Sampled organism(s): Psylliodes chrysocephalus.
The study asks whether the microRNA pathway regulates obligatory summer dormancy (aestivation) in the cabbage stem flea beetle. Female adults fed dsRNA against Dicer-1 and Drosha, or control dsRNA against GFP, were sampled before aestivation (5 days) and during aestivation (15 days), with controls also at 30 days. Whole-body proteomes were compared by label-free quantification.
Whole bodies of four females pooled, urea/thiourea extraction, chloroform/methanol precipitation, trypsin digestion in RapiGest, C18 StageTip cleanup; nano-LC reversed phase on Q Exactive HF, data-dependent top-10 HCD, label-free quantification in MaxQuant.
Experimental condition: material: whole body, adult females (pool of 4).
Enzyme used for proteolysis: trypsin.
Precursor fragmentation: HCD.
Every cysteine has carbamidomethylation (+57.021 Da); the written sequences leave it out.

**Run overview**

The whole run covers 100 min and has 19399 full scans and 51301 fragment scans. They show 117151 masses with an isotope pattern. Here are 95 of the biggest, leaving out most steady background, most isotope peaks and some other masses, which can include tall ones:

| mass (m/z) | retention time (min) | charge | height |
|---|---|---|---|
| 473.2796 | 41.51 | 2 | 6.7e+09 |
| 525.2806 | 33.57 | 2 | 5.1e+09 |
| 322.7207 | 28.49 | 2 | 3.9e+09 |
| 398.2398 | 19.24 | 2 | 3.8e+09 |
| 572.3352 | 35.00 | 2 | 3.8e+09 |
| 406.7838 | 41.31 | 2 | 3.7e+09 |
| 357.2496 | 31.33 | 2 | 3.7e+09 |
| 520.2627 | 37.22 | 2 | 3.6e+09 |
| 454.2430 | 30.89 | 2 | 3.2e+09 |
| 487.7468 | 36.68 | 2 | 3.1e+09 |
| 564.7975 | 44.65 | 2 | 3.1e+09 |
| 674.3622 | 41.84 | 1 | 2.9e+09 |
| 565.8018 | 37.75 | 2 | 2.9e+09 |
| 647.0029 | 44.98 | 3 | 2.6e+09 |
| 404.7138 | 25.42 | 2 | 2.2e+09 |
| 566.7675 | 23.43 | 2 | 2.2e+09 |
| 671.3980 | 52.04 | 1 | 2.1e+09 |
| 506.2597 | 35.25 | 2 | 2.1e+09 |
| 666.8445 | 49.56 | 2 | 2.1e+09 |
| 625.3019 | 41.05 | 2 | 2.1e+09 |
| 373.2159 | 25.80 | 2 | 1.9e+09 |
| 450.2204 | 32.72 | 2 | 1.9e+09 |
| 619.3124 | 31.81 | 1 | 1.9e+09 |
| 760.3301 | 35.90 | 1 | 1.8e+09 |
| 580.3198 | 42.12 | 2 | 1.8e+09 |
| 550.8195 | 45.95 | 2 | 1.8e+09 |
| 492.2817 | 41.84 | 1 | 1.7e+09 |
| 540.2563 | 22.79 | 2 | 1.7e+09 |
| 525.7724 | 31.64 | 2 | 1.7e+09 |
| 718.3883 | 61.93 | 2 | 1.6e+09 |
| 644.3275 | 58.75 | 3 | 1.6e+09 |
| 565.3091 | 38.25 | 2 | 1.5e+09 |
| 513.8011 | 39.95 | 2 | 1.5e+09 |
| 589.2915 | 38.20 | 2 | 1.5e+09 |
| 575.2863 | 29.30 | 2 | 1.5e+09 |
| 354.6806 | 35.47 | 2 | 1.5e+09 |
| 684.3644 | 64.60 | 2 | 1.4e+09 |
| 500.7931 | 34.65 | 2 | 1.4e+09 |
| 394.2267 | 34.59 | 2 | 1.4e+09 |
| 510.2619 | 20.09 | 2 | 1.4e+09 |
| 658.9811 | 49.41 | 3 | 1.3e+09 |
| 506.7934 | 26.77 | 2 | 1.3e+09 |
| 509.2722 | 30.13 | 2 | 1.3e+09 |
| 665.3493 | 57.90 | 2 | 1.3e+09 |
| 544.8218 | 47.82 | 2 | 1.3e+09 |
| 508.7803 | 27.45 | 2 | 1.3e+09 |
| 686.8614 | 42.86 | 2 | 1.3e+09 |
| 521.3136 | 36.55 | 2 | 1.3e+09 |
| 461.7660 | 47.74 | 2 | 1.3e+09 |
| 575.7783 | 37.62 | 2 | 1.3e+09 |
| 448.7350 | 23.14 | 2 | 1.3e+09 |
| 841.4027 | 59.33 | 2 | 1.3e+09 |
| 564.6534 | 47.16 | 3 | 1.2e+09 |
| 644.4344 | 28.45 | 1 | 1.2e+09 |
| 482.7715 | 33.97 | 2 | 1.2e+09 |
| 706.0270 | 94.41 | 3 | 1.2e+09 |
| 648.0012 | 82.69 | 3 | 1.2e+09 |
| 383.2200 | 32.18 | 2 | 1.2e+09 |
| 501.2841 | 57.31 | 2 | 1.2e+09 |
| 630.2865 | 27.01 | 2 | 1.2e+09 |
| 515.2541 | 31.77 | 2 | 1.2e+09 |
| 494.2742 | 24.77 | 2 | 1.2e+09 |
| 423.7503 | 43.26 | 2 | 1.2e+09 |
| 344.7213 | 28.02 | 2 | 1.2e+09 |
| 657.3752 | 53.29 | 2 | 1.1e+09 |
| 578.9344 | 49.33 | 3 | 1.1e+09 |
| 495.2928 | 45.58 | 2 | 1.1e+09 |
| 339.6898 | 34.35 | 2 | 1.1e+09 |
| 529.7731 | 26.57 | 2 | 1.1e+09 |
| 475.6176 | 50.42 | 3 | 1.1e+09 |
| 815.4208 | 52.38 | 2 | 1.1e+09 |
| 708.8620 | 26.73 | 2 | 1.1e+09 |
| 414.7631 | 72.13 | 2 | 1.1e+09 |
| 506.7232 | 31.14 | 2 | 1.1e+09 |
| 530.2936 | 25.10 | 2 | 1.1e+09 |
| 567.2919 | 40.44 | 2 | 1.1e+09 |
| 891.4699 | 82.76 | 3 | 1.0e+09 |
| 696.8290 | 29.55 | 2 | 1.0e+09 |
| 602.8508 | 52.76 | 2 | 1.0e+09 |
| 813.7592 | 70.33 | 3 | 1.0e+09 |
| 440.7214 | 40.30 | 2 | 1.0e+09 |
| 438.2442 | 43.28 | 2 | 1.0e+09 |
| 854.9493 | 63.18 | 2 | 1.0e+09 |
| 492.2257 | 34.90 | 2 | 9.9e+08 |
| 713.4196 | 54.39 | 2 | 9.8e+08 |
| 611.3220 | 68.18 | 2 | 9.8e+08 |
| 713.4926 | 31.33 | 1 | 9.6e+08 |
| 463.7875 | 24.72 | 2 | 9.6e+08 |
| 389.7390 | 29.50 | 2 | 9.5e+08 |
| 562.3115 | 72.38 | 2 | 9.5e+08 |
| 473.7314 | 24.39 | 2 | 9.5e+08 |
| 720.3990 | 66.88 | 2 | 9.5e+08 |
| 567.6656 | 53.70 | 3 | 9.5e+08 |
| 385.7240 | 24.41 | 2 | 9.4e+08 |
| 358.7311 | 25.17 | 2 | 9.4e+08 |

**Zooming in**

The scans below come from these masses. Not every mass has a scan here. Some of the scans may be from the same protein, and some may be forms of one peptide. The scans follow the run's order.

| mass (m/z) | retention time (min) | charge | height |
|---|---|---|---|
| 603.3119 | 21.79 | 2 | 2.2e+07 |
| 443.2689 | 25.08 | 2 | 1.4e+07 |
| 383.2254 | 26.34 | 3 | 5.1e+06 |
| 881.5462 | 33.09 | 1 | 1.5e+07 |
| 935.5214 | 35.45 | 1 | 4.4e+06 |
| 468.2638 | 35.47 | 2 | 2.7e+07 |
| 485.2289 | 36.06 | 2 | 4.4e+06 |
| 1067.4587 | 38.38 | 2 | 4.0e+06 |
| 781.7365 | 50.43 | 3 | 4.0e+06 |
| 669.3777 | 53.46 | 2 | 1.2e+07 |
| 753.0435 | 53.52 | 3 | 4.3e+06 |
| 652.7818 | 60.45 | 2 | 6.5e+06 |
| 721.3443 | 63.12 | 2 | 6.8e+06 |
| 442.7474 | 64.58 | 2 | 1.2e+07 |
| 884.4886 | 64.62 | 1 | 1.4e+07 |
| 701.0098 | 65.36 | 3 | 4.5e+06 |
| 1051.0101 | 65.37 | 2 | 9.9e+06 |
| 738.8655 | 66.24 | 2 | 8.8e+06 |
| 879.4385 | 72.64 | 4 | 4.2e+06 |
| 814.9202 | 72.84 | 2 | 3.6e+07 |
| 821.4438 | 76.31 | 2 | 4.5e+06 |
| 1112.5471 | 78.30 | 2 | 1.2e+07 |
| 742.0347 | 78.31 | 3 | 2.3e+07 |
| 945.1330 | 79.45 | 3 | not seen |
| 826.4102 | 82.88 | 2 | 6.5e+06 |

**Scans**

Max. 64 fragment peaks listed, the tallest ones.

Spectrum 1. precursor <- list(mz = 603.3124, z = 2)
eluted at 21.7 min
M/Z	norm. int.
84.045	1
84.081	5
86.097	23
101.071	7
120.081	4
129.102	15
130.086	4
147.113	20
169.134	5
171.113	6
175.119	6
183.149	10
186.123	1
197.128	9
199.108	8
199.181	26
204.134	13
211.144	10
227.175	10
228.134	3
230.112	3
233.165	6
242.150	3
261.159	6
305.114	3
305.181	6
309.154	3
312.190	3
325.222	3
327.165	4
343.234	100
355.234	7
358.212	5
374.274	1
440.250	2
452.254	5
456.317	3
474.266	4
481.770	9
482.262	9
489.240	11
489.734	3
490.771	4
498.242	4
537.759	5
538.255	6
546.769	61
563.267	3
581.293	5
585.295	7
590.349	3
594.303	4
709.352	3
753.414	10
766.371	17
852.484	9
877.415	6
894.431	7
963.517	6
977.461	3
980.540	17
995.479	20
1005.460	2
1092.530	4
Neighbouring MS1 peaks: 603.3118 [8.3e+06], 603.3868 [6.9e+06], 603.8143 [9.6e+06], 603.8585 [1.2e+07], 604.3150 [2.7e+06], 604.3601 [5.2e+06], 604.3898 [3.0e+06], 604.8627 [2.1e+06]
Fragment matches: {"84.045": "immonium E-H2O", "84.081": "immonium K-NH3", "86.097": "immonium L/I", "101.071": "immonium Q", "120.081": "immonium F", "129.102": "y1-H2O", "130.086": "y1-NH3", "147.113": "y1", "171.113": "int PT-CO", "183.149": "a2", "186.123": "y2-H2O", "199.108": "int PT", "204.134": "y2", "211.144": "b2", "230.112": "int TQ", "305.181": "y3", "309.154": "int PTQ-H2O", "312.190": "b3", "327.165": "int PTQ", "440.250": "b4", "452.254": "y4", "489.240": "y9-H2O++", "489.734": "y9-NH3++", "498.242": "y9++", "537.759": "y10-H2O++", "538.255": "y10-NH3++", "546.769": "y10++", "581.293": "y5", "594.303": "precursor-H2O++", "709.352": "y6", "766.371": "y7", "894.431": "y8", "977.461": "y9-H2O", "995.479": "y9", "1092.530": "y10"}
Peptide call: LPTQGQEFTGK
Reliability: very high

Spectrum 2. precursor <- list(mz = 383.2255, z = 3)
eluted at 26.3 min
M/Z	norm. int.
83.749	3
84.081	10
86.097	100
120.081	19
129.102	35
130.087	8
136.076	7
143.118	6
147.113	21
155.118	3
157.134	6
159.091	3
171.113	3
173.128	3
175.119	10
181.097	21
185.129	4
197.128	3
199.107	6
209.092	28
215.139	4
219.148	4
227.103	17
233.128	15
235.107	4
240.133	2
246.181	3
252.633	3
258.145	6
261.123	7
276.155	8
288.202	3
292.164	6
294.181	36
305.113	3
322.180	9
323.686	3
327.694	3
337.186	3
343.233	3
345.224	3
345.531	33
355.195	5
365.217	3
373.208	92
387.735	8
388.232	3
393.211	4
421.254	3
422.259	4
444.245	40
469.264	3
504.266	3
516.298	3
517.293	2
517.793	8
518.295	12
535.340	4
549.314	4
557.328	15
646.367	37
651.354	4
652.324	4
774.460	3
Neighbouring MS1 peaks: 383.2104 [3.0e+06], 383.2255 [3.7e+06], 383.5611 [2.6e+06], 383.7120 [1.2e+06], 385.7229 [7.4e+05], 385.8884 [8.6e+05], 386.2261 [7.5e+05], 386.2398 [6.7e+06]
Fragment matches: {"84.081": "immonium K-NH3", "86.097": "immonium L/I", "120.081": "immonium F", "136.076": "immonium Y", "175.119": "y1", "323.686": "y6++", "345.224": "y3", "345.531": "y9+++", "387.735": "y7++", "469.264": "y8++", "517.793": "y9++", "549.314": "y5", "646.367": "y6", "774.460": "y7"}
Peptide call: LPYKPGFAVR
Reliability: very high

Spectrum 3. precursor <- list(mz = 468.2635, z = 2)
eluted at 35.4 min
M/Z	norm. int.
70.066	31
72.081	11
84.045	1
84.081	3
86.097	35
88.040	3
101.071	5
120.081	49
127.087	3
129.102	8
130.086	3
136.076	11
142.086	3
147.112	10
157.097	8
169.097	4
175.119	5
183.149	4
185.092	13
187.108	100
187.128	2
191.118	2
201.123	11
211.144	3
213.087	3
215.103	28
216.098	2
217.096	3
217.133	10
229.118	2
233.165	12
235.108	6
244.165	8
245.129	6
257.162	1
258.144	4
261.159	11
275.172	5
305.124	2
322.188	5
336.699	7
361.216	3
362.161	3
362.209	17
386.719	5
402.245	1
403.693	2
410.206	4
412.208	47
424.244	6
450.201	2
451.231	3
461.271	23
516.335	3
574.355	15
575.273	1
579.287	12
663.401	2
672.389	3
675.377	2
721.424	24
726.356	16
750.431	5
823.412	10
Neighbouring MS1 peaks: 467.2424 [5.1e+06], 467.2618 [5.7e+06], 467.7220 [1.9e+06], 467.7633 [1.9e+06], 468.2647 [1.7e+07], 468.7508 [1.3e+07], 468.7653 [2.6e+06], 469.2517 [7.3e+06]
Fragment matches: {"72.081": "immonium V", "84.045": "immonium Q-NH3", "84.081": "immonium K-NH3", "86.097": "immonium L/I", "88.040": "a1", "101.071": "immonium Q", "120.081": "immonium F", "129.102": "y1-H2O", "130.086": "y1-NH3", "147.112": "y1", "187.108": "a2", "215.103": "b2", "216.098": "int SQ", "233.165": "int FL-CO", "257.162": "y2-H2O", "258.144": "y2-NH3", "261.159": "int FL", "275.172": "y2", "361.216": "y6++", "461.271": "y4", "574.355": "y5", "721.424": "y6"}
Peptide call: DVFLVSQK
Reliability: very high
Looks chimeric with: IPFQEFR, charge 2, m/z 468.75; its peaks: y1 175.119, b2 211.144, y2 322.188, y3 451.231, y4 579.287, y5 726.356, y6 823.412

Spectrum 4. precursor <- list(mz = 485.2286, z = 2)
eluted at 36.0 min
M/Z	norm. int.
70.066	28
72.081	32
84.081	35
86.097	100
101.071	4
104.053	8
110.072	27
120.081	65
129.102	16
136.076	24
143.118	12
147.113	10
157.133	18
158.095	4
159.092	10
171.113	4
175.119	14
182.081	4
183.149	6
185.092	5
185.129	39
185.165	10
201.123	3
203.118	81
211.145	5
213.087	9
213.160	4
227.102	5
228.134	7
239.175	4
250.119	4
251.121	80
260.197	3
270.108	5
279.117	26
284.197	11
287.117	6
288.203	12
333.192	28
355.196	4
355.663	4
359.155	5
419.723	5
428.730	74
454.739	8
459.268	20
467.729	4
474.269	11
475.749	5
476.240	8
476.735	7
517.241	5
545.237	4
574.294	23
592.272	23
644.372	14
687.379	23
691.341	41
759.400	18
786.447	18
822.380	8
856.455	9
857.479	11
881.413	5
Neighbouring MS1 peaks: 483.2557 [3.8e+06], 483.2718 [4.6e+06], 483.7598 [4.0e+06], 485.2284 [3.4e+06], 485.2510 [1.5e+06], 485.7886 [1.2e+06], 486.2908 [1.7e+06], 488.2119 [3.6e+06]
Fragment matches: {"72.081": "immonium V", "84.081": "immonium K-NH3", "104.053": "immonium M", "120.081": "immonium F", "129.102": "y1-H2O", "147.113": "y1", "159.092": "immonium W", "251.121": "a2", "279.117": "b2", "333.192": "y2", "359.155": "int VGSD", "517.241": "y4-H2O", "592.272": "y5", "691.341": "y6", "822.380": "y7"}
Peptide call: FMVGSDWK
Reliability: very high
Looks chimeric with: IAVLDGINR, charge 2, m/z 485.79; its peaks: y1 175.119, b2 185.129, b3 284.197, y4 459.268, y5 574.294, y6 687.379, y7 786.447, y8 857.479

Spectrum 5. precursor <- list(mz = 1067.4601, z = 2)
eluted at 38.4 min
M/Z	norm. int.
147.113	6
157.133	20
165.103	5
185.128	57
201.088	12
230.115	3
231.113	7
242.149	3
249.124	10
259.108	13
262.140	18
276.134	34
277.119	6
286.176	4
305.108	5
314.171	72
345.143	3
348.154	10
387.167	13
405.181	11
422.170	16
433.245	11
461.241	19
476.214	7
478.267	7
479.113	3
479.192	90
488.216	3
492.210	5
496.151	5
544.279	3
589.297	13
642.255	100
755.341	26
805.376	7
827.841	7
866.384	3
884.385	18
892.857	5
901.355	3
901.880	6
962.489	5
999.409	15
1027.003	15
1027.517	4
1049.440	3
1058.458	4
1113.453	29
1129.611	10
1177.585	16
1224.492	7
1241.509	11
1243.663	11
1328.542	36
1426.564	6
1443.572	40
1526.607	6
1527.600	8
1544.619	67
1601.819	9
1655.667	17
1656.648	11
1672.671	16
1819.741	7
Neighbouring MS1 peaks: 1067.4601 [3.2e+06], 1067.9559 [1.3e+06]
Fragment matches: {"147.113": "y1", "157.133": "a2", "185.128": "b2", "201.088": "int AE", "230.115": "int QT", "249.124": "int EF-CO", "259.108": "int EF-H2O", "262.140": "y2", "276.134": "int FQ", "277.119": "int EF", "286.176": "a3", "314.171": "b3", "345.143": "int QTD", "348.154": "int AEF", "422.170": "y3", "433.245": "a4", "461.241": "b4", "476.214": "int AEFQ", "479.192": "y4", "492.210": "int FQTD", "496.151": "int YGCD", "589.297": "b5", "642.255": "y5", "755.341": "y6", "805.376": "b7", "827.841": "y14-H2O++", "884.385": "y7", "999.409": "y8", "1113.453": "y9", "1224.492": "y10-NH3", "1241.509": "y10", "1328.542": "y11", "1443.572": "y12", "1526.607": "y13-H2O", "1527.600": "y13-NH3", "1544.619": "y13", "1672.671": "y14", "1819.741": "y15"}
Peptide call: LAEFQTDSQNDEIYGCDK selected as M+1
Reliability: very high

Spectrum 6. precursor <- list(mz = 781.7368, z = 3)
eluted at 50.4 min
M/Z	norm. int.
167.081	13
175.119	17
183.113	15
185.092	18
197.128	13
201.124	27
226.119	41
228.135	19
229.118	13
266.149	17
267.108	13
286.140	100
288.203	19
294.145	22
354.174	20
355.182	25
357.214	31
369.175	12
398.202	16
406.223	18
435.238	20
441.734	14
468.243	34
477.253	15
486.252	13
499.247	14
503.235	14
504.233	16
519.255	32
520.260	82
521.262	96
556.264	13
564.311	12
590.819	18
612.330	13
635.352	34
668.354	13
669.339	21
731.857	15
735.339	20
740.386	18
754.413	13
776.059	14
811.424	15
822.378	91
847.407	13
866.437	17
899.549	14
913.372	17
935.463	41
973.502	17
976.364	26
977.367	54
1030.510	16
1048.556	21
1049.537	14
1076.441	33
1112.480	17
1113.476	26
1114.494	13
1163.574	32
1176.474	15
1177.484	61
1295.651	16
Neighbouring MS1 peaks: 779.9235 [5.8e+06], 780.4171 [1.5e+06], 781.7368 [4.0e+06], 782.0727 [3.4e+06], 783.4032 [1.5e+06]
Fragment matches: {"167.081": "b2-H2O", "185.092": "b2", "266.149": "b3-H2O", "398.202": "b4", "435.238": "y3", "468.243": "y8++", "499.247": "b5", "612.330": "b6", "735.339": "y6", "740.386": "b7", "776.059": "precursor-NH3+++", "811.424": "b8", "822.378": "y7", "866.437": "y16++", "935.463": "y8", "973.502": "y18++", "1030.510": "y19++", "1048.556": "y9", "1049.537": "b11-H2O", "1163.574": "y10", "1295.651": "b13"}
Peptide call: PSVNTLQAAANLDLISNADCKK
Reliability: very high

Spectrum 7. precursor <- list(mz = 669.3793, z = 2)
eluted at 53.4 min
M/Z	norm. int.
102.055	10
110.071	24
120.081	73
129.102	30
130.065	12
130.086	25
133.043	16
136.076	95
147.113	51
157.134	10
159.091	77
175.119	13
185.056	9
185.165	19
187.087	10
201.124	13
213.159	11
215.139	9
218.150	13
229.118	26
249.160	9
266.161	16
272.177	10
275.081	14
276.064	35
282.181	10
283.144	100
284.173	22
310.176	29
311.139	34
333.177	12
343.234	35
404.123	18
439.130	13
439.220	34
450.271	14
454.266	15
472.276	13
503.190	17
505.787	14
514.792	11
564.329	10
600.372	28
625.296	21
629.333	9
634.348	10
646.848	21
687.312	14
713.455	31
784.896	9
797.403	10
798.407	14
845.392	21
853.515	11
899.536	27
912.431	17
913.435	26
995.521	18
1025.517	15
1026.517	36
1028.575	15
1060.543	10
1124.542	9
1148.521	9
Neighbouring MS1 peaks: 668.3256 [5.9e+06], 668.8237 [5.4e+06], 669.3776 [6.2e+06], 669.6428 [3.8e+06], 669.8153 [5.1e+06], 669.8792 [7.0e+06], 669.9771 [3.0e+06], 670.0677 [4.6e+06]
Fragment matches: {"102.055": "immonium E", "129.102": "y1-H2O", "130.086": "y1-NH3", "147.113": "y1", "159.091": "immonium W", "282.181": "a3", "310.176": "b3", "343.234": "y3", "439.220": "b4", "450.271": "y7++", "454.266": "y4-H2O", "472.276": "y4", "505.787": "y8-H2O++", "514.792": "y8++", "564.329": "y9++", "600.372": "y5", "625.296": "b5", "713.455": "y6", "899.536": "y7", "995.521": "b8", "1028.575": "y8"}
Peptide call: (-17.03)-QVVEWIKEPVK
Reliability: very high

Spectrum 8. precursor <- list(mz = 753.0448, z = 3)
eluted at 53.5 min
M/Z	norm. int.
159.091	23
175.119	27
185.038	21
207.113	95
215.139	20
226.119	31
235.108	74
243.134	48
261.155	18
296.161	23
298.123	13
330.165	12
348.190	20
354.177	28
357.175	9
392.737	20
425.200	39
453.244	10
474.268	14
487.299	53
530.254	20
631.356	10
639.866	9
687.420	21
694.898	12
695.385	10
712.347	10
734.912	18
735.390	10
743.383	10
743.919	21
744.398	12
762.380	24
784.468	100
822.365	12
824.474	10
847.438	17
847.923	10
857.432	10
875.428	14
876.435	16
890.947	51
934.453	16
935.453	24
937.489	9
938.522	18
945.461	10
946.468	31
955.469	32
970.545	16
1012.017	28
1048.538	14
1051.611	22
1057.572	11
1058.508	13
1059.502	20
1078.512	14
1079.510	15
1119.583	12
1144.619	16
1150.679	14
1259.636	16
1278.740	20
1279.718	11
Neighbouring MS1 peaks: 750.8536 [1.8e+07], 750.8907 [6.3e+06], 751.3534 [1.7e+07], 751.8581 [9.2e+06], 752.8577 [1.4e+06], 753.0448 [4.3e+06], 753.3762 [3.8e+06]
Fragment matches: {"159.091": "immonium W", "175.119": "y1", "207.113": "a2", "215.139": "int LT", "235.108": "b2", "243.134": "int LE", "330.165": "int LES", "348.190": "b3", "392.737": "y7++", "487.299": "y4", "687.420": "y6", "762.380": "y13++", "784.468": "y7", "847.438": "y15++", "890.947": "y16++", "946.468": "y17-H2O++", "955.469": "y17++", "970.545": "y8", "1012.017": "y18++", "1057.572": "y9", "1144.619": "y10", "1259.636": "y11"}
Peptide call: AYLESGLTYDSSWPSLPSKR
Reliability: very high

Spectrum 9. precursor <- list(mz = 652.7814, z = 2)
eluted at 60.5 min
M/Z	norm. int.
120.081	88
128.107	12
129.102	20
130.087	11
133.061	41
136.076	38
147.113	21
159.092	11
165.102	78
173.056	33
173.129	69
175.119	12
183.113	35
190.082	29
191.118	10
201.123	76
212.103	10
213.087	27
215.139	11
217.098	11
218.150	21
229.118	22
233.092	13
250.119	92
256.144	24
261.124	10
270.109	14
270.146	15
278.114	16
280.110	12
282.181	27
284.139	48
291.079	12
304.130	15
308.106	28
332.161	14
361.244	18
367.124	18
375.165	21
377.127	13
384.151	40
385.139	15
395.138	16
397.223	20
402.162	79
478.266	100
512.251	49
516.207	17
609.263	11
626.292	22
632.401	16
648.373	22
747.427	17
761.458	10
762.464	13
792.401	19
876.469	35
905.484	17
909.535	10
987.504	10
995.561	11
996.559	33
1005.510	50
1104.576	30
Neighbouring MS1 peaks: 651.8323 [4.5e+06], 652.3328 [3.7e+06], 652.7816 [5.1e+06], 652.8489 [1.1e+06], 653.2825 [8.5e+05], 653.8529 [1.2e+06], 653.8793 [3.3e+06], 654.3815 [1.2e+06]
Fragment matches: {"133.061": "y1", "136.076": "immonium Y", "159.092": "immonium W", "173.056": "y2-NH3", "190.082": "y2", "250.119": "a2", "270.109": "int PDG", "278.114": "b2", "375.165": "b3", "384.151": "y4-H2O", "385.139": "y4-NH3", "397.223": "int PWL", "402.162": "y4", "512.251": "int PWLD", "516.207": "y5", "626.292": "int PWLDN"}
Peptide call: NYPWLDNPDGN
Reliability: very high

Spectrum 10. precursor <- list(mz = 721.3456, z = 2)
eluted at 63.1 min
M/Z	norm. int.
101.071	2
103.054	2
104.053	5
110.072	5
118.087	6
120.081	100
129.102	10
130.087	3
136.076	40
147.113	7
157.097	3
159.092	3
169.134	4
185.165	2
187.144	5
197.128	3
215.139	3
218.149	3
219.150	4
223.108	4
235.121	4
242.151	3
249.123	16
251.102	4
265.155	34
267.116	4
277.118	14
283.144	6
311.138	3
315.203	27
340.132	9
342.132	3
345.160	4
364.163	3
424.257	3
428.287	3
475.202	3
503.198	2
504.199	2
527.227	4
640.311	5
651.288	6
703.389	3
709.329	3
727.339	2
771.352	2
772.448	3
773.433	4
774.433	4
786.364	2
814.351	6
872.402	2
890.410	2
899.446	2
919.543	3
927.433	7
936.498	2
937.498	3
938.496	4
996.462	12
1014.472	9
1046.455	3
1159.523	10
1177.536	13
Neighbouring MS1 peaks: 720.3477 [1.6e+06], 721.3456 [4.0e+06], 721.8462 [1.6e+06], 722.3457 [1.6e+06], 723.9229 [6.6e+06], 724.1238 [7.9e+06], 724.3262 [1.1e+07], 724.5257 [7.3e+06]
Fragment matches: {"104.053": "immonium M", "110.072": "immonium H", "118.087": "y1", "120.081": "immonium F", "129.102": "a2", "136.076": "immonium Y", "157.097": "b2", "223.108": "int SY-CO", "235.121": "int PH", "251.102": "int SY", "265.155": "y2", "283.144": "int YF-CO", "311.138": "int YF", "364.163": "int PHE", "527.227": "int PHEY", "640.311": "int PHEYI", "651.288": "b6", "727.339": "int PHEYIS", "786.364": "a7", "814.351": "b7", "899.446": "a8", "927.433": "b8", "996.462": "b9-H2O", "1014.472": "b9", "1159.523": "b10-H2O", "1177.536": "b10"}
Peptide call: GVMPHEYISYFV
Reliability: very high

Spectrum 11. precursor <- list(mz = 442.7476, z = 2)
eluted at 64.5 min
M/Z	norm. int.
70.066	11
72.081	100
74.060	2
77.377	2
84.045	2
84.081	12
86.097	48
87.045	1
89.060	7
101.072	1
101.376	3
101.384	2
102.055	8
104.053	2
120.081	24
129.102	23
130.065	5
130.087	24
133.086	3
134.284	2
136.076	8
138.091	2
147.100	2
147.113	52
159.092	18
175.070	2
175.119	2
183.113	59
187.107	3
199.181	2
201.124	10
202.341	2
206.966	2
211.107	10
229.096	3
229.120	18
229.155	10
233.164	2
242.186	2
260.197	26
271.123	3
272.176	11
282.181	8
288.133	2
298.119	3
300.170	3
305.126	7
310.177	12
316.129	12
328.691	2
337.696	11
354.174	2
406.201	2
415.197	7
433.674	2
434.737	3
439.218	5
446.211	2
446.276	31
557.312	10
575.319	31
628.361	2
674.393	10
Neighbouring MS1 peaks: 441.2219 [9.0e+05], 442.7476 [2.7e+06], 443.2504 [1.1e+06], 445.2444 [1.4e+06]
Against scan 7, the neutral mass is about 453.26 Da lighter. Recurring here: that scan's b3, b4 and y1. Moved by the same mass, divided by the ion's charge: scan 7's y6 to 260.197 (y2 here), y7 to 446.276 (y3 here), y8 to 575.319 (y4 here), y9++ to 337.696 (y5++ here).
Fragment matches: {"72.081": "immonium V", "84.045": "a1", "84.081": "immonium K-NH3", "86.097": "immonium L/I", "101.072": "immonium Q", "102.055": "immonium E", "129.102": "y1-H2O", "130.087": "y1-NH3", "147.113": "y1", "159.092": "immonium W", "183.113": "a2", "201.124": "int VE-CO", "211.107": "b2", "229.120": "int VE", "242.186": "y2-H2O", "260.197": "y2", "272.176": "int WI-CO", "282.181": "a3", "288.133": "int EW-CO", "298.119": "int EW-H2O", "300.170": "int WI", "310.177": "b3", "316.129": "int EW", "328.691": "y5-H2O++", "337.696": "y5++", "415.197": "int VEW", "439.218": "b4", "446.276": "y3", "557.312": "y4-H2O", "575.319": "y4", "674.393": "y5"}
Peptide call: (-17.03)-QVVEWIK
Reliability: very high

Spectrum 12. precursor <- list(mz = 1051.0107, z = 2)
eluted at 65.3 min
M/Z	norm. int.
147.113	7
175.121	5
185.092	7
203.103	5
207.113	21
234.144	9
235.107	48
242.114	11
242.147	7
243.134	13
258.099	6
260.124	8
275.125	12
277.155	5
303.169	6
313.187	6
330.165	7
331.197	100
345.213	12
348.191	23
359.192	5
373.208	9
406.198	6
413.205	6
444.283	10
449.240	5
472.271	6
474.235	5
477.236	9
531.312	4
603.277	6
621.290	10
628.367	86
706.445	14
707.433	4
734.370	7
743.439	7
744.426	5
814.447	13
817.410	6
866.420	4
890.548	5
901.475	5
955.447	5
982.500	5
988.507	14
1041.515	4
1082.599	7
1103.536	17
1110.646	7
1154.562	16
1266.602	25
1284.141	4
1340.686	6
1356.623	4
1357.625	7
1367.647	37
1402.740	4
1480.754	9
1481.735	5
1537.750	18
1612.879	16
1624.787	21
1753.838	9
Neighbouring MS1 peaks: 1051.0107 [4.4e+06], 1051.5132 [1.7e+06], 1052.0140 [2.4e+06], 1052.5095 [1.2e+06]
Relative to scan 8, this peptide measures about 156.11 Da lighter. Shared peaks include scan 8's b2 and b3. Shifted by that mass: that scan's y4 to 331.197 (y3 here), y6 to 531.312 (y5 here), y7 to 628.367 (y6 here), y8 to 814.447 (y7 here), y9 to 901.475 (y8 here).
Fragment matches: {"147.113": "y1", "185.092": "int PS", "207.113": "a2", "234.144": "y2", "235.107": "b2", "243.134": "int LE", "277.155": "int YL", "313.187": "y3-H2O", "330.165": "int LES", "331.197": "y3", "348.191": "b3", "359.192": "int SGLT", "406.198": "int YLE", "444.283": "y4", "449.240": "a4", "477.236": "b4", "531.312": "y5", "603.277": "b6-H2O", "621.290": "b6", "628.367": "y6", "734.370": "b7", "814.447": "y7", "817.410": "b8-H2O", "901.475": "y8", "988.507": "y9", "1103.536": "y10", "1266.602": "y11", "1367.647": "y12", "1537.750": "y14", "1624.787": "y15", "1753.838": "y16"}
Peptide call: AYLESGLTYDSSWPSLPSK
Reliability: very high

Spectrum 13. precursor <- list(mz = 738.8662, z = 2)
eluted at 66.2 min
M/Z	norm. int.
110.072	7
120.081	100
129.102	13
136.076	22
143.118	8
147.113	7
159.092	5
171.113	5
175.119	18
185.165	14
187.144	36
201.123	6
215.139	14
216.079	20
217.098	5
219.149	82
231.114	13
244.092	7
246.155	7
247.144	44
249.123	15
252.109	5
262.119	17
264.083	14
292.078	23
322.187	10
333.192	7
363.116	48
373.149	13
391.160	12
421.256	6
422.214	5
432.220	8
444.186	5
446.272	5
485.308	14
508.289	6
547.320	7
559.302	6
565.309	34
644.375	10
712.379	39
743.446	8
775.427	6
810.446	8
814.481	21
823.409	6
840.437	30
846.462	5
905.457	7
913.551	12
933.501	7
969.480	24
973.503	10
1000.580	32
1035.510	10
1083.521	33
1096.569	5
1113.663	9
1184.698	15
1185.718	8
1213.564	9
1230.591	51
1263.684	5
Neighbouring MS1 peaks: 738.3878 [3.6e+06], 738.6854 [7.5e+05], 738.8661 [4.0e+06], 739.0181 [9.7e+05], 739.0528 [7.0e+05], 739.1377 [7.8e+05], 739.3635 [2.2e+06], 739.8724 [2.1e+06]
Fragment matches: {"120.081": "immonium F", "175.119": "y1", "219.149": "a2", "244.092": "int NE", "247.144": "b2", "262.119": "int FN", "322.187": "y2", "373.149": "int FNE-H2O", "391.160": "int FNE", "421.256": "y3", "508.289": "y4", "565.309": "y5", "712.379": "y6", "823.409": "y7-NH3", "840.437": "y7", "969.480": "y8", "1083.521": "y9", "1213.564": "y10-NH3", "1230.591": "y10"}
Peptide call: FVFNEQFGSVFR
Reliability: very high

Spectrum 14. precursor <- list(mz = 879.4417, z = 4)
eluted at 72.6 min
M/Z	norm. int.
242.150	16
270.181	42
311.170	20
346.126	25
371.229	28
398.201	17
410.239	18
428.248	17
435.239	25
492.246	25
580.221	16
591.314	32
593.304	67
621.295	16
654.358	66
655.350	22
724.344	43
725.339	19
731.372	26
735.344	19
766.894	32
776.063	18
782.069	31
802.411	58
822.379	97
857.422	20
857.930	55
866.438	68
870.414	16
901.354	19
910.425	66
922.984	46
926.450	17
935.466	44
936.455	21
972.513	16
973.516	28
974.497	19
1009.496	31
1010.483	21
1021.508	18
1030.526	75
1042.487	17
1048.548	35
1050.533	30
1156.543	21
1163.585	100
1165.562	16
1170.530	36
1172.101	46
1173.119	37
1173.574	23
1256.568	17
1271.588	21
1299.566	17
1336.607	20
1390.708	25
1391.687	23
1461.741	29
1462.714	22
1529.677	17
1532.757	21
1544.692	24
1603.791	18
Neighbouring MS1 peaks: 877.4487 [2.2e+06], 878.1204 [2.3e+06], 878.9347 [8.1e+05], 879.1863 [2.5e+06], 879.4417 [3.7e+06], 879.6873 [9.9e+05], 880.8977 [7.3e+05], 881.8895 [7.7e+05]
Fragment matches: {"242.150": "int LQ", "270.181": "b3", "346.126": "int TED", "371.229": "b4", "398.201": "int PSVN", "410.239": "b5-H2O", "428.248": "b5", "435.239": "y3", "591.314": "b6", "621.295": "y5", "731.372": "y13++", "735.344": "y6", "766.894": "y14++", "802.411": "y15++", "822.379": "y7", "857.422": "y16-H2O++", "857.930": "y16-NH3++", "866.438": "y16++", "922.984": "y17++", "926.450": "b9", "935.466": "y8", "973.516": "y18++", "1021.508": "y19-H2O++", "1030.526": "y19++", "1048.548": "y9", "1163.585": "y10", "1170.530": "b11", "1172.101": "y22++", "1336.607": "b13-H2O", "1390.708": "y12", "1461.741": "y13", "1532.757": "y14", "1603.791": "y15"}
Peptide call: AVVTGYSFTEDPSVNTLQAAANLDLISNADCKK selected as M+2
Reliability: very high

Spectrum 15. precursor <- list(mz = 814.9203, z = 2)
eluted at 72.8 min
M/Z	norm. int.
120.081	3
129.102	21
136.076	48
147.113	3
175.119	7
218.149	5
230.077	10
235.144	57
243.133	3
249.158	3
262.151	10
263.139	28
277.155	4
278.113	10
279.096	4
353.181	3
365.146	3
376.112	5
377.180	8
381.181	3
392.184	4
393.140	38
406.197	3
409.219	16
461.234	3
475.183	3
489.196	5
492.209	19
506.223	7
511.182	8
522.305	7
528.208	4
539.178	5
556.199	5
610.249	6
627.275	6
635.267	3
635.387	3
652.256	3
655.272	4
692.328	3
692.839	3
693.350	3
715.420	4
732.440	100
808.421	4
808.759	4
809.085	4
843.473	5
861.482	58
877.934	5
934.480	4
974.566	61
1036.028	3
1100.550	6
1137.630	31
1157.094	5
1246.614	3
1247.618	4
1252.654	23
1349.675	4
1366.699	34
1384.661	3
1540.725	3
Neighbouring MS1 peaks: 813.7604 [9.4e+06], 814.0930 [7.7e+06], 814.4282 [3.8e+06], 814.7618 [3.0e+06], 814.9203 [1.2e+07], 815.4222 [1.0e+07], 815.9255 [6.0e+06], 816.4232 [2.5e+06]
Fragment matches: {"120.081": "immonium F", "136.076": "immonium Y", "175.119": "y1", "230.077": "int ND", "235.144": "a2", "243.133": "int LE", "249.158": "int YL-CO", "262.151": "y2", "263.139": "b2", "277.155": "int YL", "278.113": "int YN", "279.096": "int DY", "377.180": "b3", "392.184": "int DYL", "393.140": "int YND", "406.197": "int YLE", "409.219": "y3", "475.183": "b4-NH3", "492.209": "b4", "506.223": "int NDYL", "522.305": "y4", "556.199": "int YNDY", "627.275": "a5", "635.387": "y5", "655.272": "b5", "715.420": "y6-NH3", "732.440": "y6", "843.473": "y7-H2O", "861.482": "y7", "974.566": "y8", "1137.630": "y9", "1252.654": "y10", "1349.675": "b11-H2O", "1366.699": "y11"}
Peptide call: VYNDYLEPLLFSR
Reliability: very high

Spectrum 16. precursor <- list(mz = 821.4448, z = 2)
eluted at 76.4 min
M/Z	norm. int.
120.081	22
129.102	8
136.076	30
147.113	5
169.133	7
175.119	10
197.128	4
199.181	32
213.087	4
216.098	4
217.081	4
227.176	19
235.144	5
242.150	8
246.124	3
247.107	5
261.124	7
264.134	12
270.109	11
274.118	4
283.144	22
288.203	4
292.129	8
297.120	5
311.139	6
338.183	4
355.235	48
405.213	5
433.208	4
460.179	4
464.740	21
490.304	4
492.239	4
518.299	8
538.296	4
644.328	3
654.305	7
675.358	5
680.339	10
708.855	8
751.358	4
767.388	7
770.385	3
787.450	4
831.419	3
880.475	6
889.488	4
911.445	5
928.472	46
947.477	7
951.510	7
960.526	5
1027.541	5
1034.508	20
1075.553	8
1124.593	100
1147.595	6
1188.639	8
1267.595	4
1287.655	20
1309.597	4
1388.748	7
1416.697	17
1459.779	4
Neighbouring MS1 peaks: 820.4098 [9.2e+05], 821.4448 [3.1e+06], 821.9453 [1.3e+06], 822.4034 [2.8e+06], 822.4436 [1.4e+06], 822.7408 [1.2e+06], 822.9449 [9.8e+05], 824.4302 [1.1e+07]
Fragment matches: {"136.076": "immonium Y", "169.133": "int PV-CO", "175.119": "y1", "197.128": "int PV", "199.181": "a2", "227.176": "b2", "242.150": "int LQ", "261.124": "int YP", "264.134": "int QY-CO", "292.129": "int QY", "355.235": "b3", "405.213": "int LQY", "464.740": "y7++", "490.304": "a4", "492.239": "y3", "518.299": "b4", "644.328": "y10++", "831.419": "y6", "911.445": "y7-NH3", "928.472": "y7", "1027.541": "y8", "1124.593": "y9", "1287.655": "y10"}
Peptide call: LLQYPVPPLEWMR
Reliability: very high
Looks chimeric with: LIGPDLSCAEWILR, charge 2, m/z 821.94; its peaks: y2 288.203, y6 787.450, y7 947.477, y8 1034.508, y9 1147.595, y12 1416.697

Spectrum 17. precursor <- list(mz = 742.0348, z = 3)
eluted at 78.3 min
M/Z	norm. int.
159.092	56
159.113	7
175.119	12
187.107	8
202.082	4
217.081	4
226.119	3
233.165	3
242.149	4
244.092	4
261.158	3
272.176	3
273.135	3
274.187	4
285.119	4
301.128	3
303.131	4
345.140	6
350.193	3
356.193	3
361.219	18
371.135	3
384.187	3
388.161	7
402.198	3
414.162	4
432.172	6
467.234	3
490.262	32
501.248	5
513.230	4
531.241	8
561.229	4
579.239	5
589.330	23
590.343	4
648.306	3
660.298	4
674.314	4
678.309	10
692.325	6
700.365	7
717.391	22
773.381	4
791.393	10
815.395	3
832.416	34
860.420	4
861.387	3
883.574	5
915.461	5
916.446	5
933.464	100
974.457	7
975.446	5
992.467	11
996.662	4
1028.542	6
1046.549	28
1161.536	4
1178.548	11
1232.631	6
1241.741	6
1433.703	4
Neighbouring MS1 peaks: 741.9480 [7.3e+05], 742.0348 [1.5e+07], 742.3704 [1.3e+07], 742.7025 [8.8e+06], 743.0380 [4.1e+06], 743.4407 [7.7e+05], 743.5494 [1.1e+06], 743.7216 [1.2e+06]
Fragment matches: {"159.092": "immonium W", "159.113": "a2", "175.119": "y1", "187.107": "b2", "202.082": "int SN", "217.081": "int TD", "226.119": "b3-H2O", "233.165": "int FI-CO", "244.092": "int DQ", "261.158": "int FI", "273.135": "int NW-CO", "274.187": "y2", "301.128": "int NW", "303.131": "int SGSA", "345.140": "int TDQ", "350.193": "y6-H2O++", "361.219": "y3", "384.187": "b5-H2O", "388.161": "int SNW", "402.198": "b5", "467.234": "y8++", "490.262": "y4", "501.248": "int ISNW", "513.230": "b6-H2O", "531.241": "b6", "589.330": "y5", "660.298": "b7-H2O", "678.309": "b7", "700.365": "y6-NH3", "717.391": "y6", "773.381": "b8-H2O", "791.393": "b8", "815.395": "y7-NH3", "832.416": "y7", "860.420": "b9-H2O", "915.461": "y8-H2O", "916.446": "y8-NH3", "933.464": "y8", "974.457": "b10-H2O", "975.446": "b10-NH3", "992.467": "b10", "1028.542": "y9-H2O", "1046.549": "y9", "1178.548": "b11", "1232.631": "y10", "1433.703": "y12"}
Peptide call: VSGSAEFISNWLTDQVESVR
Reliability: very high

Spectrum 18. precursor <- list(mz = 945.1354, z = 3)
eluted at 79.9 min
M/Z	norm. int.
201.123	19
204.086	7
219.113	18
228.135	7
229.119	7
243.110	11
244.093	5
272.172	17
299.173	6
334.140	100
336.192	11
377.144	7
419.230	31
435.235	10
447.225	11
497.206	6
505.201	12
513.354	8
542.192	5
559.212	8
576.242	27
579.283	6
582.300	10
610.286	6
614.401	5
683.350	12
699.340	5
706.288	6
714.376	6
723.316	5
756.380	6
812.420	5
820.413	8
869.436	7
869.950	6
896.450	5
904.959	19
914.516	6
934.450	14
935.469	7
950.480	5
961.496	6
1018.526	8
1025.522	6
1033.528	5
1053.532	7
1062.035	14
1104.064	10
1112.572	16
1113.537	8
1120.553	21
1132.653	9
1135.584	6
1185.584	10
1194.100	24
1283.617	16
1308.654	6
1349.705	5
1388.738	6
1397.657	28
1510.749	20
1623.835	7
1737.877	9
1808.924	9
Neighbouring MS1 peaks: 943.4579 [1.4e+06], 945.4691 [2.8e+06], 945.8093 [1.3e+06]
Fragment matches: {"201.123": "int DI-CO", "219.113": "b2", "228.135": "int NI", "229.119": "int DI", "272.172": "y2", "299.173": "int NIA", "334.140": "b3", "419.230": "a4", "435.235": "y3", "447.225": "b4", "582.300": "y4", "610.286": "b5", "683.350": "y5", "699.340": "y11++", "812.420": "y13++", "820.413": "y6", "869.436": "y14++", "896.450": "y15-NH3++", "904.959": "y15++", "934.450": "y7", "961.496": "y16++", "1018.526": "y17++", "1033.528": "y8", "1053.532": "y18-NH3++", "1062.035": "y18++", "1104.064": "y19-NH3++", "1112.572": "y19++", "1120.553": "y9", "1185.584": "y20-NH3++", "1194.100": "y20++", "1283.617": "y10", "1397.657": "y11", "1510.749": "y12", "1623.835": "y13", "1737.877": "y14", "1808.924": "y15"}
Peptide call: FADIYTSNIANLLNYSVNHTFYPR
Reliability: very high

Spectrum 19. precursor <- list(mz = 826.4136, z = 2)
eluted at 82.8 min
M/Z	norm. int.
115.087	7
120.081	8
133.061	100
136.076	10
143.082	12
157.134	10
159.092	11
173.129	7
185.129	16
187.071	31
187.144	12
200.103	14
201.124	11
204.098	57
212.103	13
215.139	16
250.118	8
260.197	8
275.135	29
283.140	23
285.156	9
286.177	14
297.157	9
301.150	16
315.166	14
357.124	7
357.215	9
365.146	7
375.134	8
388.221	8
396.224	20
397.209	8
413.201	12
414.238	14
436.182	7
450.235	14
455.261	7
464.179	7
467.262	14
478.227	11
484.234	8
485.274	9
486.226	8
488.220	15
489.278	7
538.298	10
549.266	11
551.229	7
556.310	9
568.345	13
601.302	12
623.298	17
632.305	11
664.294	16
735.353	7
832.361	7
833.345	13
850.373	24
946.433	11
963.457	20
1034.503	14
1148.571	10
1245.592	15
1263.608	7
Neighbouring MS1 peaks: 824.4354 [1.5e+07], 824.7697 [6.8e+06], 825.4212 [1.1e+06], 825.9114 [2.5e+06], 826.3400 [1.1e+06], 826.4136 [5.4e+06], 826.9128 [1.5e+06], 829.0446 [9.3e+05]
Fragment matches: {"115.087": "int AA-CO", "133.061": "y1", "136.076": "immonium Y", "143.082": "int AA", "157.134": "int IA-CO", "159.092": "immonium W", "173.129": "a2", "185.129": "int IA", "187.071": "y2-NH3", "187.144": "int TI-CO", "200.103": "int AQ", "201.124": "b2", "204.098": "y2", "215.139": "int TI", "275.135": "y3", "283.140": "int AQT-H2O", "286.177": "int TIA", "297.157": "b3-H2O", "301.150": "int AQT", "315.166": "b3", "357.215": "int TIAA", "365.146": "int SNY", "388.221": "y4", "414.238": "int IAQT", "436.182": "int SNYA", "450.235": "a4", "464.179": "int NYAD", "478.227": "b4", "549.266": "b5", "664.294": "b6", "832.361": "b7-H2O", "833.345": "b7-NH3", "850.373": "b7", "946.433": "b8-NH3", "963.457": "b8", "1034.503": "b9", "1245.592": "b11-H2O", "1263.608": "b11"}
Peptide call: LSNYADWIAQTIAAN selected as M+1
Reliability: very high

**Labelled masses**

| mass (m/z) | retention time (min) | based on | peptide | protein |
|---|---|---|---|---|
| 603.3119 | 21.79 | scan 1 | LPTQGQEFTGK | Peptidase S1 domain-containing protein (A0A9P0CHU8) |
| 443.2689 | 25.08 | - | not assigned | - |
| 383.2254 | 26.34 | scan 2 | LPYKPGFAVR | 5'-nucleotidase domain-containing protein 3 (A0A9P0G7T1) |
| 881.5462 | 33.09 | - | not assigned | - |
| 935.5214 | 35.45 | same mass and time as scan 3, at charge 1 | DVFLVSQK | NodB homology domain-containing protein (A0A9P0CCV0) |
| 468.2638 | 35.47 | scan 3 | DVFLVSQK | NodB homology domain-containing protein (A0A9P0CCV0) |
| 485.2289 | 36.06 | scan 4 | FMVGSDWK | 5'-nucleotidase domain-containing protein 3 (A0A9P0G7T1) |
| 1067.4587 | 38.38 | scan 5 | LAEFQTDSQNDEIYGCDK selected as M+1 | NodB homology domain-containing protein (A0A9P0CCV0) |
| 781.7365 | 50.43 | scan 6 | PSVNTLQAAANLDLISNADCKK | Peptidase S1 domain-containing protein (A0A9P0CHU8) |
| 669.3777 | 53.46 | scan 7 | (-17.03)-QVVEWIKEPVK | NodB homology domain-containing protein (A0A9P0CCV0) |
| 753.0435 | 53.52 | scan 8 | AYLESGLTYDSSWPSLPSKR | NodB homology domain-containing protein (A0A9P0CCV0) |
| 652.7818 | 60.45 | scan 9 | NYPWLDNPDGN | NodB homology domain-containing protein (A0A9P0CCV0) |
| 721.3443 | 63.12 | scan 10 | GVMPHEYISYFV | 5'-nucleotidase domain-containing protein 3 (A0A9P0G7T1) |
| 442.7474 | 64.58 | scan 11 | (-17.03)-QVVEWIK | NodB homology domain-containing protein (A0A9P0CCV0) |
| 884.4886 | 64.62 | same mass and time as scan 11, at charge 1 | (-17.03)-QVVEWIK | NodB homology domain-containing protein (A0A9P0CCV0) |
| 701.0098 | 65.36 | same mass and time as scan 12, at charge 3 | AYLESGLTYDSSWPSLPSK | NodB homology domain-containing protein (A0A9P0CCV0) |
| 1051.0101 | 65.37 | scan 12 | AYLESGLTYDSSWPSLPSK | NodB homology domain-containing protein (A0A9P0CCV0) |
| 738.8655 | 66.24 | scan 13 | FVFNEQFGSVFR | 5'-nucleotidase domain-containing protein 3 (A0A9P0G7T1) |
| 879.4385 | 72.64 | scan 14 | AVVTGYSFTEDPSVNTLQAAANLDLISNADCKK selected as M+2 | Peptidase S1 domain-containing protein (A0A9P0CHU8) |
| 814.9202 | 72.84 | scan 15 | VYNDYLEPLLFSR | NodB homology domain-containing protein (A0A9P0CCV0) |
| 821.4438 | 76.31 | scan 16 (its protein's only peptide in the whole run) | LLQYPVPPLEWMR | Uncharacterized protein (A0A9P0CV13) (rests on one peptide) |
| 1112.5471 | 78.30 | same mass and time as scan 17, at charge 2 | VSGSAEFISNWLTDQVESVR | NodB homology domain-containing protein (A0A9P0CCV0) |
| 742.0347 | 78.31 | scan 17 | VSGSAEFISNWLTDQVESVR | NodB homology domain-containing protein (A0A9P0CCV0) |
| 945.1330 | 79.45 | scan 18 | FADIYTSNIANLLNYSVNHTFYPR | 5'-nucleotidase domain-containing protein 3 (A0A9P0G7T1) |
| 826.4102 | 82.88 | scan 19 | LSNYADWIAQTIAAN selected as M+1 | Peptidase S1 domain-containing protein (A0A9P0CHU8) |

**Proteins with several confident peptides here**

- Scans 1, 6, 14 and 19: 4 peptides of Peptidase S1 domain-containing protein (PSYICH_LOCUS1831, A0A9P0CHU8). These scans cover residues 138-181 and 246-260 of its 260 residues.
- Scans 2, 4, 10, 13 and 18: 5 peptides of 5'-nucleotidase domain-containing protein 3 (PSYICH_LOCUS4398, A0A9P0G7T1). These scans cover residues 117-126, 293-300, 452-463, 478-501 and 503-514 of its 514 residues.
- Scans 3, 5, 7, 8, 9, 11, 12, 15 and 17: 9 peptides of NodB homology domain-containing protein (PSYICH_LOCUS74, A0A9P0CCV0). These scans cover residues 67-79, 175-194, 246-265, 303-339 and 362-372 of its 372 residues.